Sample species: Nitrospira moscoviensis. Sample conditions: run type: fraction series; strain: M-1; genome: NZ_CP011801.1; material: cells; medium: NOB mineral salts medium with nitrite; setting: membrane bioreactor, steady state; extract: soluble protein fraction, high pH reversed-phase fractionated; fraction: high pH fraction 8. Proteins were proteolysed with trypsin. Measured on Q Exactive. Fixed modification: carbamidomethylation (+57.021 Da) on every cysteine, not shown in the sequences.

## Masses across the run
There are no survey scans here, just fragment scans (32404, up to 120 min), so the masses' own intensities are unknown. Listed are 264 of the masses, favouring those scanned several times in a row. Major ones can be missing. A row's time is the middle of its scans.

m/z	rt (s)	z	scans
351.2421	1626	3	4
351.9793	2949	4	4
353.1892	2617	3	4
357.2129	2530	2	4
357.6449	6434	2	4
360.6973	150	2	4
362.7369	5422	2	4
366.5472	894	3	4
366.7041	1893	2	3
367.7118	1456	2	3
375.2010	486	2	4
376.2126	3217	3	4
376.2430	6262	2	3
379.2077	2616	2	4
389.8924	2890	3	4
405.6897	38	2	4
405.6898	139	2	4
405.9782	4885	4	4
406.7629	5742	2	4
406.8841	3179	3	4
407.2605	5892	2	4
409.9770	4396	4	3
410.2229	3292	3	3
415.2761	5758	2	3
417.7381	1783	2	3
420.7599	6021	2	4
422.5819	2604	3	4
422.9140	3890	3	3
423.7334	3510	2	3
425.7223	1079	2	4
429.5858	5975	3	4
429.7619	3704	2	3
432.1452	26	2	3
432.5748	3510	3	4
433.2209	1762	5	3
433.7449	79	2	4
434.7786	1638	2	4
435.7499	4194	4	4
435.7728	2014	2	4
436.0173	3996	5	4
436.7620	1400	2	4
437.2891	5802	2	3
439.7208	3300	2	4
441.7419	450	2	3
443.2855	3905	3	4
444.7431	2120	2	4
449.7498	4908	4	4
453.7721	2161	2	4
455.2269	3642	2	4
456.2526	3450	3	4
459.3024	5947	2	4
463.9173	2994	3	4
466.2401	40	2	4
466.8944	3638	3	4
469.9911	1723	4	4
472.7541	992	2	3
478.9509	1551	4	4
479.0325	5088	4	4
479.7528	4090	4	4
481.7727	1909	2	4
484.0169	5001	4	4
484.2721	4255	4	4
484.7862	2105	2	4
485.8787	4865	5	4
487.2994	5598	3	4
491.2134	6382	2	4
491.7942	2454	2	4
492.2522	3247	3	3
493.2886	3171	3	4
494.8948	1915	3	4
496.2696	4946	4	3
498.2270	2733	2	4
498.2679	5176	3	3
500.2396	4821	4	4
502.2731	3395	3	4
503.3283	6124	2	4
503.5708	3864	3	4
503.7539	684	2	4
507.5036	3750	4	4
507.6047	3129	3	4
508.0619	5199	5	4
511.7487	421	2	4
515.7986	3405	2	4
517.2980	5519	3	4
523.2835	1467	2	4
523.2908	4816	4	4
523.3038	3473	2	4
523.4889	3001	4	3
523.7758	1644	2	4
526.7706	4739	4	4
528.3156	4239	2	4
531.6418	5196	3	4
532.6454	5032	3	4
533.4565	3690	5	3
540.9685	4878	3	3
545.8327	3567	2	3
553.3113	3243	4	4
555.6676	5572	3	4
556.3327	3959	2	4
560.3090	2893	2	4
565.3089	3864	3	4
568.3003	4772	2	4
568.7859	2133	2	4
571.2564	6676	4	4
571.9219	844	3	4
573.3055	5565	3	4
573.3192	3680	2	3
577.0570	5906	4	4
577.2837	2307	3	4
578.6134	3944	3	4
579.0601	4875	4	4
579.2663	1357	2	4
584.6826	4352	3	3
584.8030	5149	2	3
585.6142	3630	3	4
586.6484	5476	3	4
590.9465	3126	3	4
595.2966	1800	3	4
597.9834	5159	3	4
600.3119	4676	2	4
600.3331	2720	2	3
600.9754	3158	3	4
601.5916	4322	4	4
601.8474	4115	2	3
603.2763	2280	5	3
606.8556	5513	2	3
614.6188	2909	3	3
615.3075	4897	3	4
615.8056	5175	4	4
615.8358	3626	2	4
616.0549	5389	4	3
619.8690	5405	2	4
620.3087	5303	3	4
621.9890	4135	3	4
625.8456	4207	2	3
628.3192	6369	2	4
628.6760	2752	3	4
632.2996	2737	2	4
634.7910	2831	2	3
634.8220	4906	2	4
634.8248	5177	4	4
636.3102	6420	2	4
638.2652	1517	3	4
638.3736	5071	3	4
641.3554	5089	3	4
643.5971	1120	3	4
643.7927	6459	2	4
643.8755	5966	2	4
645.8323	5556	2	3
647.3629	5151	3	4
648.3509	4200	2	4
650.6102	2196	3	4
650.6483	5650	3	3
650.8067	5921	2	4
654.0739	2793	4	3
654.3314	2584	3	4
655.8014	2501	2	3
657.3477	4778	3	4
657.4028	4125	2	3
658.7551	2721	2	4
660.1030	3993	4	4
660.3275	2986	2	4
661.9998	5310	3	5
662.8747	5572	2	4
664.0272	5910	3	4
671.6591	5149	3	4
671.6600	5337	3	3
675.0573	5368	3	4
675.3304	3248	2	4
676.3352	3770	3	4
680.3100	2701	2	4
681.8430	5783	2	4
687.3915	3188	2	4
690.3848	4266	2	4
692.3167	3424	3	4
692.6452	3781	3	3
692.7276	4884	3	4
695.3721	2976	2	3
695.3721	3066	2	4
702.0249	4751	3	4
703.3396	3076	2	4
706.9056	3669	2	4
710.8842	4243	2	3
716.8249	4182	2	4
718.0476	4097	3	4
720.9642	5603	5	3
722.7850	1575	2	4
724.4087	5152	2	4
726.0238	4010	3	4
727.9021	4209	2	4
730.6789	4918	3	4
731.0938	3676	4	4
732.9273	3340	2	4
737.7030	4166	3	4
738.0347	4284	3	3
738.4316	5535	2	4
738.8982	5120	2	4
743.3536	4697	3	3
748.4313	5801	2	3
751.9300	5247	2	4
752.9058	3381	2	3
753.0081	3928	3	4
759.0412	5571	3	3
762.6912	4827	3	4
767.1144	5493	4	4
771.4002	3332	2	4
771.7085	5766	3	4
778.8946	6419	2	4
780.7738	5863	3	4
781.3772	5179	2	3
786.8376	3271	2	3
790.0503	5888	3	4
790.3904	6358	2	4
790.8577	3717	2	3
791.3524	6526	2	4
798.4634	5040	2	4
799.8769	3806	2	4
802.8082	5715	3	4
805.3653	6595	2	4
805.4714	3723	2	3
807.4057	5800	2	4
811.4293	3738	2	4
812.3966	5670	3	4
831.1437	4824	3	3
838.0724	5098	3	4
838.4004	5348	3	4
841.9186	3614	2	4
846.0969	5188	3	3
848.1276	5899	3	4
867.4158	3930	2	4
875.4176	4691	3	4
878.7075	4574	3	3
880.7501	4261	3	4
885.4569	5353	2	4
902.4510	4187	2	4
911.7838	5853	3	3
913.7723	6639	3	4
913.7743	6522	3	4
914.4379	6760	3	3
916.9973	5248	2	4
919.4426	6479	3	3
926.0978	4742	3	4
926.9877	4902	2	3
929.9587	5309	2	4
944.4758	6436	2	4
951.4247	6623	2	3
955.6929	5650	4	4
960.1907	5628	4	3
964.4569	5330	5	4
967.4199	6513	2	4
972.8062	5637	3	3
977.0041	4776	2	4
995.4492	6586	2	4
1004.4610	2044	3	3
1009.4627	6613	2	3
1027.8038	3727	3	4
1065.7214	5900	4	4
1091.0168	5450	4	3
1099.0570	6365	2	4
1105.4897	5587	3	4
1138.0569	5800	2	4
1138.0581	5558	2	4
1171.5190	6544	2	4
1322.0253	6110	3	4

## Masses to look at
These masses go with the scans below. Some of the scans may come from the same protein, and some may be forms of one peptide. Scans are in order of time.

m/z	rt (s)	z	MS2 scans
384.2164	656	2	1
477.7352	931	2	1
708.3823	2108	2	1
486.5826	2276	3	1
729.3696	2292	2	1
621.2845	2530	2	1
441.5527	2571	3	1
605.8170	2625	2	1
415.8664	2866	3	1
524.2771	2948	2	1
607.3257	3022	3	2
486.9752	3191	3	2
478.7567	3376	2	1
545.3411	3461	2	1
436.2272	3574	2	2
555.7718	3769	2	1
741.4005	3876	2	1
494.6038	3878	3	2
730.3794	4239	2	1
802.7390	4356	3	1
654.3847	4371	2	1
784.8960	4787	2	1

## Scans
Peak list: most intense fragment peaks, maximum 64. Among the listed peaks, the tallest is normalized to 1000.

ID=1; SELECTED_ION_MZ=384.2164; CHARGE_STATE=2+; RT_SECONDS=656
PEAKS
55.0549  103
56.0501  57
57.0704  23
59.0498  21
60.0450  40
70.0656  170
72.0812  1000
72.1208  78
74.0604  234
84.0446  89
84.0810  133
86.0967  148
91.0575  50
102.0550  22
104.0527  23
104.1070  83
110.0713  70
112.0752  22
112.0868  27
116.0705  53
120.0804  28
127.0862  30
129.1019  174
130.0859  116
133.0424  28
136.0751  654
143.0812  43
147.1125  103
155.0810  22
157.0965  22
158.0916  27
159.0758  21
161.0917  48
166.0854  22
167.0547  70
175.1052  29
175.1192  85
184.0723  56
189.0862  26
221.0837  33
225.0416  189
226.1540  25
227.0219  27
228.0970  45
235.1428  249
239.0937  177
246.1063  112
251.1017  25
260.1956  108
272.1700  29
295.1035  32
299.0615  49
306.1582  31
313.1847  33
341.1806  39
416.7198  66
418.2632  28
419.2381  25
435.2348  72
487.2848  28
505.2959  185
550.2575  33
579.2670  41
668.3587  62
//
Explained peaks:
147.1125,y1 +K
260.1956,y2 +L
418.2632,y4 +GT
505.2959,y5 +S
668.3587,y6 +Y
129.1019,y1-H2O
130.0859,y1-NH3
487.2848,y5-H2O
235.1428,a2
159.0758,int(GT)
228.0970,int(SGT-H2O)
246.1063,int(SGT)
251.1017,int(YS)
60.0450,imm(S)
72.0812,imm(V)
74.0604,imm(T)
84.0810,imm(K-NH3)
86.0967,imm(L/I)
136.0751,imm(Y)
Plausible peptides:
1. VYSGTLK 0.99
From: Elongation factor G (fusA, A0A0K2G9I2)

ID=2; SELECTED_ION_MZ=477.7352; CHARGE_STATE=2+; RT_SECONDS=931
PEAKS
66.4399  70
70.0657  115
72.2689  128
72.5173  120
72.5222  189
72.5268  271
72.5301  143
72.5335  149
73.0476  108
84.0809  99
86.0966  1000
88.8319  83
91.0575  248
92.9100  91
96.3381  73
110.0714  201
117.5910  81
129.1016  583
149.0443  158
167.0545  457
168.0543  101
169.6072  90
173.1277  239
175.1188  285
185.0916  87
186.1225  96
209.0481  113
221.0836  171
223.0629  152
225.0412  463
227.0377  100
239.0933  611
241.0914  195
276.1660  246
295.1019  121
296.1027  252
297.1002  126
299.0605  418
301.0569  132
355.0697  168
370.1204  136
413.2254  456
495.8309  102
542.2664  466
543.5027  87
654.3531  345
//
Explained peaks:
175.1188,y1 +R
276.1660,y2 +T
413.2254,y3 +H
542.2664,y4 +E
185.0916,a2
86.0966,imm(L/I)
110.0714,imm(H)
Plausible peptides:
1. [-17.0265]-QTSLEHTR 0.95
From: Elongation factor G (fusA, A0A0K2G9I2)

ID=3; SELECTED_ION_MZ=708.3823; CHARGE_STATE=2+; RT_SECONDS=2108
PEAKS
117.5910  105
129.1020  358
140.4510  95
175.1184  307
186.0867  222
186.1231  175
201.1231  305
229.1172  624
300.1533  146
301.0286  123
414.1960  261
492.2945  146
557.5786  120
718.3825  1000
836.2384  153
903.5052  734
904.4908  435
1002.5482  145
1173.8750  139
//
Explained peaks:
175.1184,y1 +R
492.2945,y4 +VAF
718.3825,y6 +PE
903.5052,y8 +GK
229.1172,b2 +VE
300.1533,b3 +A
414.1960,b4 +N
201.1231,a2
186.0867,int(AN)
186.1231,int(GK)
Plausible peptides:
1. VEANVGKPEVAFR 0.99
From: Elongation factor G (fusA, A0A0K2G9I2)

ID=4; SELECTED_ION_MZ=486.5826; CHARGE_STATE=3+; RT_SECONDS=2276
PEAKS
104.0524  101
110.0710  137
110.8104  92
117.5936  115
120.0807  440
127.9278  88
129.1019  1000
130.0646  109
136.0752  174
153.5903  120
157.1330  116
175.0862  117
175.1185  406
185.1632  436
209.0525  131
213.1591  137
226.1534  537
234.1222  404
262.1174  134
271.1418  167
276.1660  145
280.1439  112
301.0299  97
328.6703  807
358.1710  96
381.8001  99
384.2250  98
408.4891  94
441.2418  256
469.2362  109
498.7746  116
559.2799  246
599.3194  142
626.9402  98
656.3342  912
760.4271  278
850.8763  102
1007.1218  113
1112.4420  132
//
Explained peaks:
175.1185,y1 +R
276.1660,y2 +T
559.2799,y5 +PGE
280.1439,y5++
656.3342,y6 +P
328.6703,y6++
441.2418,y8++ +PK
262.1174,b2 +NF
271.1418,y5-H2O++
358.1710,b3-NH3
234.1222,a2
226.1534,int(PK)
120.0807,imm(F)
Plausible peptides:
1. NFLSDPKPPGETR 0.99
From: Glycosyltransferase 2-like domain-containing protein (NITMOv2_3494, A0A0K2GG15)

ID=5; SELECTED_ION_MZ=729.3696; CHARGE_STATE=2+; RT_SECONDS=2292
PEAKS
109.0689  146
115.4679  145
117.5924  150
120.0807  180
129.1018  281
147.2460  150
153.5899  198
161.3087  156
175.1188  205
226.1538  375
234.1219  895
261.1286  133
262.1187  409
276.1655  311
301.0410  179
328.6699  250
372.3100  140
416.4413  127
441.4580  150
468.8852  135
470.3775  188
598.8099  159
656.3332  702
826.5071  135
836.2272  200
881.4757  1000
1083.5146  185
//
The same neutral mass as scan 4, in a different charge state and at about the same time. Shared peaks include scan 4's b2, y1, y2, y6 and y6++.
Explained peaks:
175.1188,y1 +R
276.1655,y2 +T
656.3332,y6
328.6699,y6++
881.4757,y8 +PK
598.8099,y11++ +LSD
262.1187,b2 +NF
234.1219,a2
226.1538,int(PK)
120.0807,imm(F)
Plausible peptides:
1. NFLSDPKPPGETR 0.90
From: Glycosyltransferase 2-like domain-containing protein (NITMOv2_3494, A0A0K2GG15)

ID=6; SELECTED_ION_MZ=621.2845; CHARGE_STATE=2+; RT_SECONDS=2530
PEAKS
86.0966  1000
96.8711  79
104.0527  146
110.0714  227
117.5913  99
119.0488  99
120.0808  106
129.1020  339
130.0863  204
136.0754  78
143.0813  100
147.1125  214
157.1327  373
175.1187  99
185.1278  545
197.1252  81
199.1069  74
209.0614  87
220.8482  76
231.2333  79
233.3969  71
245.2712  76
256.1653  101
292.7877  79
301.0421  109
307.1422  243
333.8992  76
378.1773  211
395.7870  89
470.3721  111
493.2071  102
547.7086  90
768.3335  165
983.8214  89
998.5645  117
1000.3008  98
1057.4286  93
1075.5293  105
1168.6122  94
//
Explained peaks:
147.1125,y1 +K
307.1422,y2 +C
378.1773,y3 +A
493.2071,y4 +D
768.3335,y7 +GFA
1057.4286,y10 +ASM
185.1278,b2 +IA
256.1653,b3 +A
129.1020,y1-H2O
130.0863,y1-NH3
157.1327,a2
143.0813,int(AA)
86.0966,imm(L/I)
104.0527,imm(M)
120.0808,imm(F)
Plausible peptides:
1. IAASMGFADACK 0.99
From: Elongation factor G (fusA, A0A0K2G9I2)

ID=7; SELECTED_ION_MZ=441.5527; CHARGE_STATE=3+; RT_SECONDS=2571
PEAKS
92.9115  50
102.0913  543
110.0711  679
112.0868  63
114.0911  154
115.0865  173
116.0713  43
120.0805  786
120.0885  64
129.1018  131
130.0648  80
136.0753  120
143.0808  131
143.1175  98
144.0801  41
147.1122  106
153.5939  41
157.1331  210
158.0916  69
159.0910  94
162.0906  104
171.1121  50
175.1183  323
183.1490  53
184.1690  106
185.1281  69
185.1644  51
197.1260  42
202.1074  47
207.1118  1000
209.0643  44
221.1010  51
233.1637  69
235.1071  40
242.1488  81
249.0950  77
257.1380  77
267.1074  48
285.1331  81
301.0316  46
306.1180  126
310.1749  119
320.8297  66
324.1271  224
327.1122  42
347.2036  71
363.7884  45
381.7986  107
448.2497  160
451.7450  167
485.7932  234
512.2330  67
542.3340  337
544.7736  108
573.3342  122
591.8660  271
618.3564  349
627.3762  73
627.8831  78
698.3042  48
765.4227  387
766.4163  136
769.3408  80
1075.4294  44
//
Explained peaks:
175.1183,y1 +R
347.2036,y3 +TA
448.2497,y4 +T
618.3564,y6 +GI
765.4227,y7 +F
451.7450,y8++ +H
544.7736,y10++ +GE
235.1071,b2 +SF
158.0916,y1-NH3
207.1118,a2
143.1175,int(GI-CO)
171.1121,int(GI)
249.0950,int(EH-H2O)
257.1380,int(HF-CO)
267.1074,int(EH)
285.1331,int(HF)
306.1180,int(GEH-H2O)
324.1271,int(GEH)
110.0711,imm(H)
112.0868,imm(R-NH3)
120.0805,imm(F)
Plausible peptides:
1. SFGEHFGITTAR 0.99
From: BFN domain-containing protein (NITMOv2_1763, A0A0K2GB60)

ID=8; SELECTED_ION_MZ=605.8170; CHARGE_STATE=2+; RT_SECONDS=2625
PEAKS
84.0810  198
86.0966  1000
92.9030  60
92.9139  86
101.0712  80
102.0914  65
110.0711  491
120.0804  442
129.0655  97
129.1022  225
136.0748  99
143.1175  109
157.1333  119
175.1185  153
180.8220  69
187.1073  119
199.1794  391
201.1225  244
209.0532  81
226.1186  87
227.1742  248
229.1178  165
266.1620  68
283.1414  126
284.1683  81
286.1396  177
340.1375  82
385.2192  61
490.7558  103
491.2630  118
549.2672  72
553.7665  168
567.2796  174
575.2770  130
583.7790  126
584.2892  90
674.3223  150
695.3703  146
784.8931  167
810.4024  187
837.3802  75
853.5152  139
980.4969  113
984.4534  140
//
Explained peaks:
284.1683,y2 +HK
385.2192,y3 +T
674.3223,y6 +TGM
837.3802,y7 +Y
984.4534,y8 +F
549.2672,y9++ +L
227.1742,b2 +IL
695.3703,b6
129.1022,y1-H2O
199.1794,a2
84.0810,imm(K-NH3)
86.0966,imm(L/I)
110.0711,imm(H)
120.0804,imm(F)
136.0748,imm(Y)
Plausible peptides:
1. ILFYTGMTHK 0.99
From: Elongation factor G (fusA, A0A0K2G9I2)

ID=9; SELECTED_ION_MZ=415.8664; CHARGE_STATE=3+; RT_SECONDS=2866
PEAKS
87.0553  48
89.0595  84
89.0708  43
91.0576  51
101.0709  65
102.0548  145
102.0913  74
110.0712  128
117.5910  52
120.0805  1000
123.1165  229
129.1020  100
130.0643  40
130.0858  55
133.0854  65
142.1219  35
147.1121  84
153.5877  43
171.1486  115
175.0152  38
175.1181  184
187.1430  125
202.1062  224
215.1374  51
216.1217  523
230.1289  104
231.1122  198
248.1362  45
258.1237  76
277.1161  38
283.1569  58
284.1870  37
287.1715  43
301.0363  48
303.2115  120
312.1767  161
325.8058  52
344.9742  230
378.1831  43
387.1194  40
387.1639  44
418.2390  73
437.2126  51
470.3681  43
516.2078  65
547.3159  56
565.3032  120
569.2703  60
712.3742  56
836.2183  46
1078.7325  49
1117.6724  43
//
Explained peaks:
147.1121,y1 +K
303.2115,y2 +R
418.2390,y3 +D
565.3032,y4 +F
283.1569,y4++
712.3742,y5 +F
129.1020,y1-H2O
130.0858,y1-NH3
258.1237,b2-H2O
387.1639,b3-H2O
516.2078,b4-H2O
101.0709,a1
248.1362,a2
102.0548,imm(E)
120.0805,imm(F)
Plausible peptides:
1. QFEEFFDRK 0.99
From: Glycosyltransferase 2-like domain-containing protein (NITMOv2_3494, A0A0K2GG15)

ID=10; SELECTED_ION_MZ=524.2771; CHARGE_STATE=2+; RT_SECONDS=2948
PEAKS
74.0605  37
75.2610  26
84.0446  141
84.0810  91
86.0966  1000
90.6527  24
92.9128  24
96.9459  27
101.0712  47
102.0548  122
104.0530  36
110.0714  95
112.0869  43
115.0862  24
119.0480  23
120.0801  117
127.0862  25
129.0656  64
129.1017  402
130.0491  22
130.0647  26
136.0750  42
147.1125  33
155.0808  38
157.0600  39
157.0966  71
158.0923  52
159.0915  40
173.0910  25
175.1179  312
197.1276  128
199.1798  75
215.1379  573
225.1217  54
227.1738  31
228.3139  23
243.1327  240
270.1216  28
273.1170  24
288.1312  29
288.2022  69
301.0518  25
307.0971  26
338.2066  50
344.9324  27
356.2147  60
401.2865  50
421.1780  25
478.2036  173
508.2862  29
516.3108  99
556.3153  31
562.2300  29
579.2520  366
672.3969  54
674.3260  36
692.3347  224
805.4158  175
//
Explained peaks:
175.1179,y1 +R
421.1780,y3 +MD
478.2036,y4 +G
579.2520,y5 +T
692.3347,y6 +L
805.4158,y7 +L
243.1327,b2 +EI
356.2147,b3 +L
158.0923,y1-NH3
273.1170,y2-NH3
562.2300,y5-NH3
674.3260,y6-H2O
225.1217,b2-H2O
338.2066,b3-H2O
102.0548,a1
215.1379,a2
199.1798,int(IL-CO)
227.1738,int(IL)
74.0605,imm(T)
84.0446,imm(E-H2O)
86.0966,imm(L/I)
104.0530,imm(M)
112.0869,imm(R-NH3)
Plausible peptides:
1. EILLTGMDR 0.99
From: Glycosyltransferase 2-like domain-containing protein (NITMOv2_3494, A0A0K2GG15)

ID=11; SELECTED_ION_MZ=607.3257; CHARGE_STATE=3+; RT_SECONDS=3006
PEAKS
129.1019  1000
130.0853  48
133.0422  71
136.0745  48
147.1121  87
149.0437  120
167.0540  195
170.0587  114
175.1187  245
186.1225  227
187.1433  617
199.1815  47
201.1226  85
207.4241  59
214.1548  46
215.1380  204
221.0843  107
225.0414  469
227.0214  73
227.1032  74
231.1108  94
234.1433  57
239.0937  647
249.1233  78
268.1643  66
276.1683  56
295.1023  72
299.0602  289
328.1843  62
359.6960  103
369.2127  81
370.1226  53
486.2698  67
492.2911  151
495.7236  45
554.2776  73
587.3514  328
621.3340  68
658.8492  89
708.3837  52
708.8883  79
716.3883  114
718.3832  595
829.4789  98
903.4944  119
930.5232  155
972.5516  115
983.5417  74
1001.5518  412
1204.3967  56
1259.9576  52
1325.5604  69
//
Compared with scan 3, the neutral mass is about 404.21 Da heavier. Recurring here: that scan's y1, y4, y6 and y8.
Explained peaks:
175.1187,y1 +R
492.2911,y4 +VAF
621.3340,y5 +E
718.3832,y6 +P
359.6960,y6++
903.4944,y8 +GK
658.8492,y12++
708.3837,y13++ +V
486.2698,b4-H2O
249.1233,a2
708.8883,y13++ isotope
Plausible peptides:
1. EFKVEANVGKPEVAFR 0.90
From: Elongation factor G (fusA, A0A0K2G9I2)

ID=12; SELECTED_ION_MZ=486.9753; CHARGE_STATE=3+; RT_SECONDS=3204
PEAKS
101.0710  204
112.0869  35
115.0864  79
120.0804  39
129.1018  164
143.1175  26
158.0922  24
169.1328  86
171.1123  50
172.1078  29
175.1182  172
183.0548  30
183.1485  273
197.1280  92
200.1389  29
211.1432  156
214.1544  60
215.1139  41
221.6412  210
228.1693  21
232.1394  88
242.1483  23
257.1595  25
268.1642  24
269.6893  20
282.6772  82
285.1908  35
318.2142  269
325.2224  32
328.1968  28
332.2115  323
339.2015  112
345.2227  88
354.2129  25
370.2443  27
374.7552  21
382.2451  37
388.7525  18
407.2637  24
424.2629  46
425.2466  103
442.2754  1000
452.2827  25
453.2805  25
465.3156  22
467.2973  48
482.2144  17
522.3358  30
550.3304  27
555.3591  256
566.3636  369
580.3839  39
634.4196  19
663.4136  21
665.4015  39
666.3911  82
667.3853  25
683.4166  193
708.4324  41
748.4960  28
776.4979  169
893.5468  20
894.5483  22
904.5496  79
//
Explained peaks:
175.1182,y1 +R
232.1394,y2 +G
345.2227,y3 +I
442.2754,y4 +P
221.6412,y4++
555.3591,y5 +I
683.4166,y6 +Q
893.5468,y8 +PI
171.1123,b2 +LG
242.1483,b3 +A
370.2443,b4 +K
467.2973,b5 +P
566.3636,b6 +V
663.4136,b7 +P
332.2115,b7++
776.4979,b8 +I
388.7525,b8++
904.5496,b9 +Q
158.0922,y1-NH3
215.1139,y2-NH3
328.1968,y3-NH3
424.2629,y4-H2O
425.2466,y4-NH3
666.3911,y6-NH3
143.1175,a2
214.1544,a3
169.1328,int(PV-CO)
183.1485,int(PI-CO)
197.1280,int(PV)
200.1389,int(AK)
211.1432,int(PI)
257.1595,int(GAK)
268.1642,int(PIG)
325.2224,int(KPV)
339.2015,int(PIQ)
354.2129,int(GAKP)
407.2637,int(PVPI)
452.2827,int(PIQI)
101.0710,imm(Q)
112.0869,imm(R-NH3)
894.5483,y8 isotope
Plausible peptides:
1. LGAKPVPIQIPIGR 0.99
From: Elongation factor G (fusA, A0A0K2G9I2)

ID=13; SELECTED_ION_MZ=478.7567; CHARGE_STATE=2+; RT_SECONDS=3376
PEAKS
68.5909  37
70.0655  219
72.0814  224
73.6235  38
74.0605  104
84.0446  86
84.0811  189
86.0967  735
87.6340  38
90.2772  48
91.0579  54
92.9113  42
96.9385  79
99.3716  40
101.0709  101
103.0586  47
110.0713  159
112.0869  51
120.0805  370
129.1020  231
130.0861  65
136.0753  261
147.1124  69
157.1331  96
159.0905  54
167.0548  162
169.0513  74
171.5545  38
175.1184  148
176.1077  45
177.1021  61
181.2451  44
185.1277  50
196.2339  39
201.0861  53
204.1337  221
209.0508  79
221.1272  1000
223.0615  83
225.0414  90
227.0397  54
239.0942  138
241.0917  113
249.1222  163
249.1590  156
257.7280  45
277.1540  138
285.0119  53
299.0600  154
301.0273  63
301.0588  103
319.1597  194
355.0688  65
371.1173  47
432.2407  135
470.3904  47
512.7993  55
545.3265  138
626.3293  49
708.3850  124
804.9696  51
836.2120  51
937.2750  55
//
Explained peaks:
147.1124,y1 +K
204.1337,y2 +G
319.1597,y3 +D
432.2407,y4 +L
545.3265,y5 +L
708.3850,y6 +Y
249.1222,b2 +TF
129.1020,y1-H2O
130.0861,y1-NH3
74.0605,a1
221.1272,a2
249.1590,int(YL-CO)
277.1540,int(YL)
84.0811,imm(K-NH3)
86.0967,imm(L/I)
120.0805,imm(F)
136.0753,imm(Y)
Plausible peptides:
1. TFYLLDGK 0.99
From: Glycosyltransferase 2-like domain-containing protein (NITMOv2_3494, A0A0K2GG15)

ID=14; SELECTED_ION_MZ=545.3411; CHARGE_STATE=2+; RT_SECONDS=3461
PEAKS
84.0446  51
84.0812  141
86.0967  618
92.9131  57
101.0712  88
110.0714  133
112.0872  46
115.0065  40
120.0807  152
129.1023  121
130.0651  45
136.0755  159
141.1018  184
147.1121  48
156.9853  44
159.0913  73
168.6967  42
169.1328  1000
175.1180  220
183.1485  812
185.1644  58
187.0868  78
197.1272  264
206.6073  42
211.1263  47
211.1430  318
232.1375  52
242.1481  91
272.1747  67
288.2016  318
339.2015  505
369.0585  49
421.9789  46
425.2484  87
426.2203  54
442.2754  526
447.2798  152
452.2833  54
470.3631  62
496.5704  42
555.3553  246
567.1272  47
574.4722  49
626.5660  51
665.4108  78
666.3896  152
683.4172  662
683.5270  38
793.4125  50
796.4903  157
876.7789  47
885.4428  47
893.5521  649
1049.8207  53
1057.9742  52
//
Compared with scan 12, this peptide measures about 369.24 Da lighter. Recurring here: scan 12's y1, y2, y4, y5, y6 and y8. Shifted by that mass: that scan's b6 to 197.1272 (b2 here).
Explained peaks:
175.1180,y1 +R
232.1375,y2 +G
442.2754,y4 +PI
555.3553,y5 +I
683.4172,y6 +Q
893.5521,y8 +PI
447.2798,y8++
197.1272,b2 +PV
425.2484,y4-NH3
666.3896,y6-NH3
169.1328,a2
183.1485,int(PI-CO)
211.1430,int(PI)
242.1481,int(IQ)
339.2015,int(PIQ)
452.2833,int(PIQI)
84.0446,imm(Q-NH3)
86.0967,imm(L/I)
101.0712,imm(Q)
112.0872,imm(R-NH3)
Plausible peptides:
1. PVPIQIPIGR 0.99
From: Elongation factor G (fusA, A0A0K2G9I2)

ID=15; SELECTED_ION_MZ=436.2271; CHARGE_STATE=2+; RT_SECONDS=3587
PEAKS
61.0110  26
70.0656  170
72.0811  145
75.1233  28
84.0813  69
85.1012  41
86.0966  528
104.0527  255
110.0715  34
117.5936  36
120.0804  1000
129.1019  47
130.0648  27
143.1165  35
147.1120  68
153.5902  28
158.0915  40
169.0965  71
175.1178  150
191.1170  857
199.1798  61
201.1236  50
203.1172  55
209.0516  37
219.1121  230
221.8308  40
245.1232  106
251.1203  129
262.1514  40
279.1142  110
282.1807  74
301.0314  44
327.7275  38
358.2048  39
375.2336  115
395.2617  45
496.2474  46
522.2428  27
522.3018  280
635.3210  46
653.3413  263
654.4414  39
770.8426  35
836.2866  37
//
Explained peaks:
175.1178,y1 +R
262.1514,y2 +S
375.2336,y3 +L
522.3018,y4 +F
653.3413,y5 +M
219.1121,b2 +AF
158.0915,y1-NH3
245.1232,y2-NH3
358.2048,y3-NH3
191.1170,a2
201.1236,int(LS)
251.1203,int(FM-CO)
279.1142,int(FM)
86.0966,imm(L/I)
104.0527,imm(M)
120.0804,imm(F)
Plausible peptides:
1. AFMFLSR 0.99
From: Glycosyltransferase 2-like domain-containing protein (NITMOv2_3494, A0A0K2GG15)

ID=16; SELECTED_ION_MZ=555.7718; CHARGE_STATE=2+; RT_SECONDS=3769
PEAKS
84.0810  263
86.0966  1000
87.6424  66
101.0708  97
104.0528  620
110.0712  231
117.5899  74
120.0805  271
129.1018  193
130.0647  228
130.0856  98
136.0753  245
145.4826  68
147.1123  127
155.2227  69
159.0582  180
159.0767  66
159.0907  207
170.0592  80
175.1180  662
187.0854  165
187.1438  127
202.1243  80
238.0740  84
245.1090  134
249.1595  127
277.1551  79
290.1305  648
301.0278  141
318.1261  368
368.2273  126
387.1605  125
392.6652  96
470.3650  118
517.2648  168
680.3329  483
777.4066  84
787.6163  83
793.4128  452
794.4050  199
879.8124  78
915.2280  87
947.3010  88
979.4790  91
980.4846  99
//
Explained peaks:
175.1180,y1 +R
517.2648,y4 +LND
680.3329,y5 +Y
793.4128,y6 +I
318.1261,b2 +MW
387.1605,y3-NH3
290.1305,a2
249.1595,int(IY-CO)
277.1551,int(IY)
86.0966,imm(L/I)
104.0528,imm(M)
136.0753,imm(Y)
159.0907,imm(W)
Plausible peptides:
1. MWIYLNDR 0.99
From: branched-chain-amino-acid transaminase (ilvE, A0A0K2GI80)

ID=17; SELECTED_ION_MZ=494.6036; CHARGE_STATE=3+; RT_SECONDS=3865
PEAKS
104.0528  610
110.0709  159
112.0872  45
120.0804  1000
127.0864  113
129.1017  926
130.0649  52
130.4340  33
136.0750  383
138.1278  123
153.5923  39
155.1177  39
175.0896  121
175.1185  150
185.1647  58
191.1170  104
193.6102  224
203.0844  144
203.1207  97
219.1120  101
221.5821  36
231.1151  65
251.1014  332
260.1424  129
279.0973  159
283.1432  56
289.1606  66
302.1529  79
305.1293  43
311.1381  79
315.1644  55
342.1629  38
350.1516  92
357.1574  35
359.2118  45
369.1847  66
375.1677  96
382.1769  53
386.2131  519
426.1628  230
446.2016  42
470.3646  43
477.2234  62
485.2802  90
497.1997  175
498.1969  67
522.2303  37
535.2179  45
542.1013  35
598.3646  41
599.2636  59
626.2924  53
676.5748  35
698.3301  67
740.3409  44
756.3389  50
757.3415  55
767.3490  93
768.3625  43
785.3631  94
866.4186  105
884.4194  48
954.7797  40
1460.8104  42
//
Explained peaks:
175.1185,y1 +R
289.1606,y3 +GG
386.2131,y4 +P
193.6102,y4++
485.2802,y5 +V
598.3646,y6 +I
599.2636,b5
698.3301,b6 +V
785.3631,b7 +S
369.1847,y4-NH3
866.4186,b8-H2O
110.0709,imm(H)
112.0872,imm(R-NH3)
120.0804,imm(F)
Plausible peptides:
1. FGWHAVSVIVPGGR 0.99
From: IrrE N-terminal-like domain-containing protein (NITMOv2_2936, A0A0K2GEG0)

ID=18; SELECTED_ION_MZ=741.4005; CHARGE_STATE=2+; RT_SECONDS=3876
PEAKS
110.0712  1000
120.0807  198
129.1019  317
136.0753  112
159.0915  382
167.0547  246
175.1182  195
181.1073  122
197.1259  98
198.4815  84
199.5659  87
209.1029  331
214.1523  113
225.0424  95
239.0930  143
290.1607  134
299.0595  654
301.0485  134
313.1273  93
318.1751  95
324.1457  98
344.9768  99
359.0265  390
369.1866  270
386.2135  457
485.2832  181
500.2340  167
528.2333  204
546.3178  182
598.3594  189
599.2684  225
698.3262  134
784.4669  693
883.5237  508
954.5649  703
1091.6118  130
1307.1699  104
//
The same neutral mass as scan 17, at another charge and at about the same time. The peaks in common include scan 17's b5, y1, y4, y5 and y6.
Explained peaks:
175.1182,y1 +R
386.2135,y4 +PGG
485.2832,y5 +V
598.3594,y6 +I
784.4669,y8 +SV
883.5237,y9 +V
954.5649,y10 +A
1091.6118,y11 +H
546.3178,y11++
528.2333,b4
599.2684,b5 +A
369.1866,y4-NH3
181.1073,int(HA-CO)
197.1259,int(VP)
209.1029,int(HA)
324.1457,int(WH)
110.0712,imm(H)
120.0807,imm(F)
159.0915,imm(W)
Plausible peptides:
1. FGWHAVSVIVPGGR 0.99
From: IrrE N-terminal-like domain-containing protein (NITMOv2_2936, A0A0K2GEG0)

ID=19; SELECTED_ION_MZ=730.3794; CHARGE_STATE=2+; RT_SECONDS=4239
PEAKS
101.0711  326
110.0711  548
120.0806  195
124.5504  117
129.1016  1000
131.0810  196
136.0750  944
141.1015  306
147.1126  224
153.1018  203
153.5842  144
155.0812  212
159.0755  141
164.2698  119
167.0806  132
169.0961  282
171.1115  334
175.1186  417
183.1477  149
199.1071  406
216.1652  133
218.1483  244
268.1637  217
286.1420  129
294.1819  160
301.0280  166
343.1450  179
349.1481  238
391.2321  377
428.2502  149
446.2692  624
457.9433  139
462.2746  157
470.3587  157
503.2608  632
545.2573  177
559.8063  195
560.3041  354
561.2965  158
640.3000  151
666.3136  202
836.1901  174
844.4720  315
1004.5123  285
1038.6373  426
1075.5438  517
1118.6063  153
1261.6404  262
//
Explained peaks:
175.1186,y1 +R
446.2692,y4 +GIT
561.2965,y5 +D
844.4720,y8 +GIL
1004.5123,y9 +C
1075.5438,y10 +A
1261.6404,y12 +SV
199.1071,b2 +TP
286.1420,b3 +S
171.1115,a2
Plausible peptides:
1. TPSVACGILDGITR 0.99
From: branched-chain-amino-acid transaminase (ilvE, A0A0K2GI80)

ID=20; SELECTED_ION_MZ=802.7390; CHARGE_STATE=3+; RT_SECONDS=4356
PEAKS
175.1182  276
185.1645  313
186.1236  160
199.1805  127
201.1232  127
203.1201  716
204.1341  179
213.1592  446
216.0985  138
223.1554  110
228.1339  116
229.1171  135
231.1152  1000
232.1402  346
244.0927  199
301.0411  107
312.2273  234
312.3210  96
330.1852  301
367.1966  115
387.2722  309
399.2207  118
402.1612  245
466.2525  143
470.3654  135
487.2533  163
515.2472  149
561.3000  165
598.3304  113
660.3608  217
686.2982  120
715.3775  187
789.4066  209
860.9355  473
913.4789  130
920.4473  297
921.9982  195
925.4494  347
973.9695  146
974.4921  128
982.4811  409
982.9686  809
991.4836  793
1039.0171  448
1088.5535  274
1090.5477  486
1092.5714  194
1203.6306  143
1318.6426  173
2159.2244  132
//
Explained peaks:
175.1182,y1 +R
387.2722,y3 +LV
466.2525,y8++
715.3775,y13++
860.9355,y15++ +YQ
925.4494,y16++ +E
982.4811,y17++ +N
1039.0171,y18++ +I
1088.5535,y19++ +V
231.1152,b2 +VM
330.1852,b3 +V
913.4789,y8-H2O
515.2472,y9-NH3++
973.9695,y17-NH3++
203.1201,a2
185.1645,int(VI-CO)
201.1232,int(DL-CO)
213.1592,int(VI)
216.0985,int(NE-CO)
228.1339,int(IN)
229.1171,int(DL)
244.0927,int(NE)
Plausible peptides:
1. VMVINEYQVNLGDESGRDLVR 0.90
From: Putative Fe(2+)-trafficking protein YggX (NITMOv2_1765, A0A0K2GB59)

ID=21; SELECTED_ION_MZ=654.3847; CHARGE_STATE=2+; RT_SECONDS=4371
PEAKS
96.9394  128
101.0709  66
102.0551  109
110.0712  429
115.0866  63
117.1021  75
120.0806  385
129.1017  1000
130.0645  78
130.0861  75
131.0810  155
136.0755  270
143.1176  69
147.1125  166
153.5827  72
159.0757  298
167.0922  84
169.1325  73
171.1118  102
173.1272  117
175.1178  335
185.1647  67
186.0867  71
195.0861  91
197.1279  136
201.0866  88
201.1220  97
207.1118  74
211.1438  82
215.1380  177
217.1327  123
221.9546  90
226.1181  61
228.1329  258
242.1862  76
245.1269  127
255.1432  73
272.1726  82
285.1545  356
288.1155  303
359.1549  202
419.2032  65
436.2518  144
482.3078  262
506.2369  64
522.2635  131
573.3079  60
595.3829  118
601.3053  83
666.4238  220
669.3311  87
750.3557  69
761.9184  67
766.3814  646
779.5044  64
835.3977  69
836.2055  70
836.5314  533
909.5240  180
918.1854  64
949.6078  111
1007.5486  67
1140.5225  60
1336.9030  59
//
Explained peaks:
175.1178,y1 +R
272.1726,y2 +P
482.3078,y4 +PI
595.3829,y5 +I
666.4238,y6 +A
779.5044,y7 +L
836.5314,y8 +G
949.6078,y9 +I
159.0757,b2 +SA
288.1155,b3 +E
359.1549,b4 +A
255.1432,y2-NH3
131.0810,a2
102.0551,imm(E)
Plausible peptides:
1. SAEAIGLAIPIPR 0.99
From: branched-chain-amino-acid transaminase (ilvE, A0A0K2GI80)

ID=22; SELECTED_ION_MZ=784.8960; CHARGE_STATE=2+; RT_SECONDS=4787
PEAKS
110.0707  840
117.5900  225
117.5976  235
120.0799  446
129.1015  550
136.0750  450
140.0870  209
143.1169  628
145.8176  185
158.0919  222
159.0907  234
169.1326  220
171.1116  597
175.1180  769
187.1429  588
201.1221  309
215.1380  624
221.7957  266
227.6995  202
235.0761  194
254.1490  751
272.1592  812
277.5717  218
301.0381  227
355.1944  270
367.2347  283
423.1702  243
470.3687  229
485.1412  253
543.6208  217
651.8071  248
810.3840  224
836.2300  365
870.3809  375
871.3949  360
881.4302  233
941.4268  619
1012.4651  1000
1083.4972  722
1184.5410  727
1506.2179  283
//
Explained peaks:
175.1180,y1 +R
870.3809,y6
941.4268,y7 +A
1012.4651,y8 +A
1083.4972,y9 +A
1184.5410,y10 +T
171.1116,b2 +GI
272.1592,b3 +T
158.0919,y1-NH3
254.1490,b3-H2O
367.2347,b4-H2O
143.1169,a2
187.1429,int(IT-CO)
215.1380,int(IT)
120.0799,imm(F)
159.0907,imm(W)
Plausible peptides:
1. GITITAAATTCFWR 0.99
From: Elongation factor G (fusA, A0A0K2G9I2)

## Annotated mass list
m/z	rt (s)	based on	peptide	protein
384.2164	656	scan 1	VYSGTLK	fusA
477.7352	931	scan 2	[-17.0265]-QTSLEHTR	fusA
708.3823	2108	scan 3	VEANVGKPEVAFR	fusA
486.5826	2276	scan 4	NFLSDPKPPGETR	Glycosyltransferase 2-like domain-containing protein (A0A0K2GG15)
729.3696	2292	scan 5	NFLSDPKPPGETR	Glycosyltransferase 2-like domain-containing protein (A0A0K2GG15)
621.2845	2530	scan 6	IAASMGFADACK	fusA
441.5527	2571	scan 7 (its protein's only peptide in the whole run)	SFGEHFGITTAR	BFN domain-containing protein (A0A0K2GB60) (rests on one peptide)
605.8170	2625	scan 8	ILFYTGMTHK	fusA
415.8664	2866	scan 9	QFEEFFDRK	Glycosyltransferase 2-like domain-containing protein (A0A0K2GG15)
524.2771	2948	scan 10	EILLTGMDR	Glycosyltransferase 2-like domain-containing protein (A0A0K2GG15)
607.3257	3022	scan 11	EFKVEANVGKPEVAFR	fusA
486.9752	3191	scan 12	LGAKPVPIQIPIGR	fusA
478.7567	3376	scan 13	TFYLLDGK	Glycosyltransferase 2-like domain-containing protein (A0A0K2GG15)
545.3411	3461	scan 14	PVPIQIPIGR	fusA
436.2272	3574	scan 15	AFMFLSR	Glycosyltransferase 2-like domain-containing protein (A0A0K2GG15)
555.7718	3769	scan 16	MWIYLNDR	ilvE
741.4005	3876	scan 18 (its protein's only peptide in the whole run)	FGWHAVSVIVPGGR	IrrE N-terminal-like domain-containing protein (A0A0K2GEG0) (rests on one peptide)
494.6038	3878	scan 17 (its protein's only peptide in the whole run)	FGWHAVSVIVPGGR	IrrE N-terminal-like domain-containing protein (A0A0K2GEG0) (rests on one peptide)
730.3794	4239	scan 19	TPSVACGILDGITR	ilvE
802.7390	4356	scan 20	VMVINEYQVNLGDESGRDLVR	Putative Fe(2+)-trafficking protein YggX (A0A0K2GB59)
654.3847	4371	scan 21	SAEAIGLAIPIPR	ilvE
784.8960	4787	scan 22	GITITAAATTCFWR	fusA

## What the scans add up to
- Scans 1, 2, 3, 6, 8, 11, 12, 14 and 22: 9 peptides of Elongation factor G (fusA, A0A0K2G9I2). These scans cover residues 4-11, 30-39, 60-73, 155-168, 330-336, 468-483 and 583-594 of its 693 residues.
- Scans 4, 5, 9, 10, 13 and 15: 5 peptides of Glycosyltransferase 2-like domain-containing protein (NITMOv2_3494, A0A0K2GG15). These scans cover residues 70-76, 159-167, 191-211 and 229-237 of its 310 residues.
- Scans 16, 19 and 21: 3 peptides of branched-chain-amino-acid transaminase (ilvE, A0A0K2GI80). These scans cover residues 1-8, 54-66 and 202-215 of its 290 residues.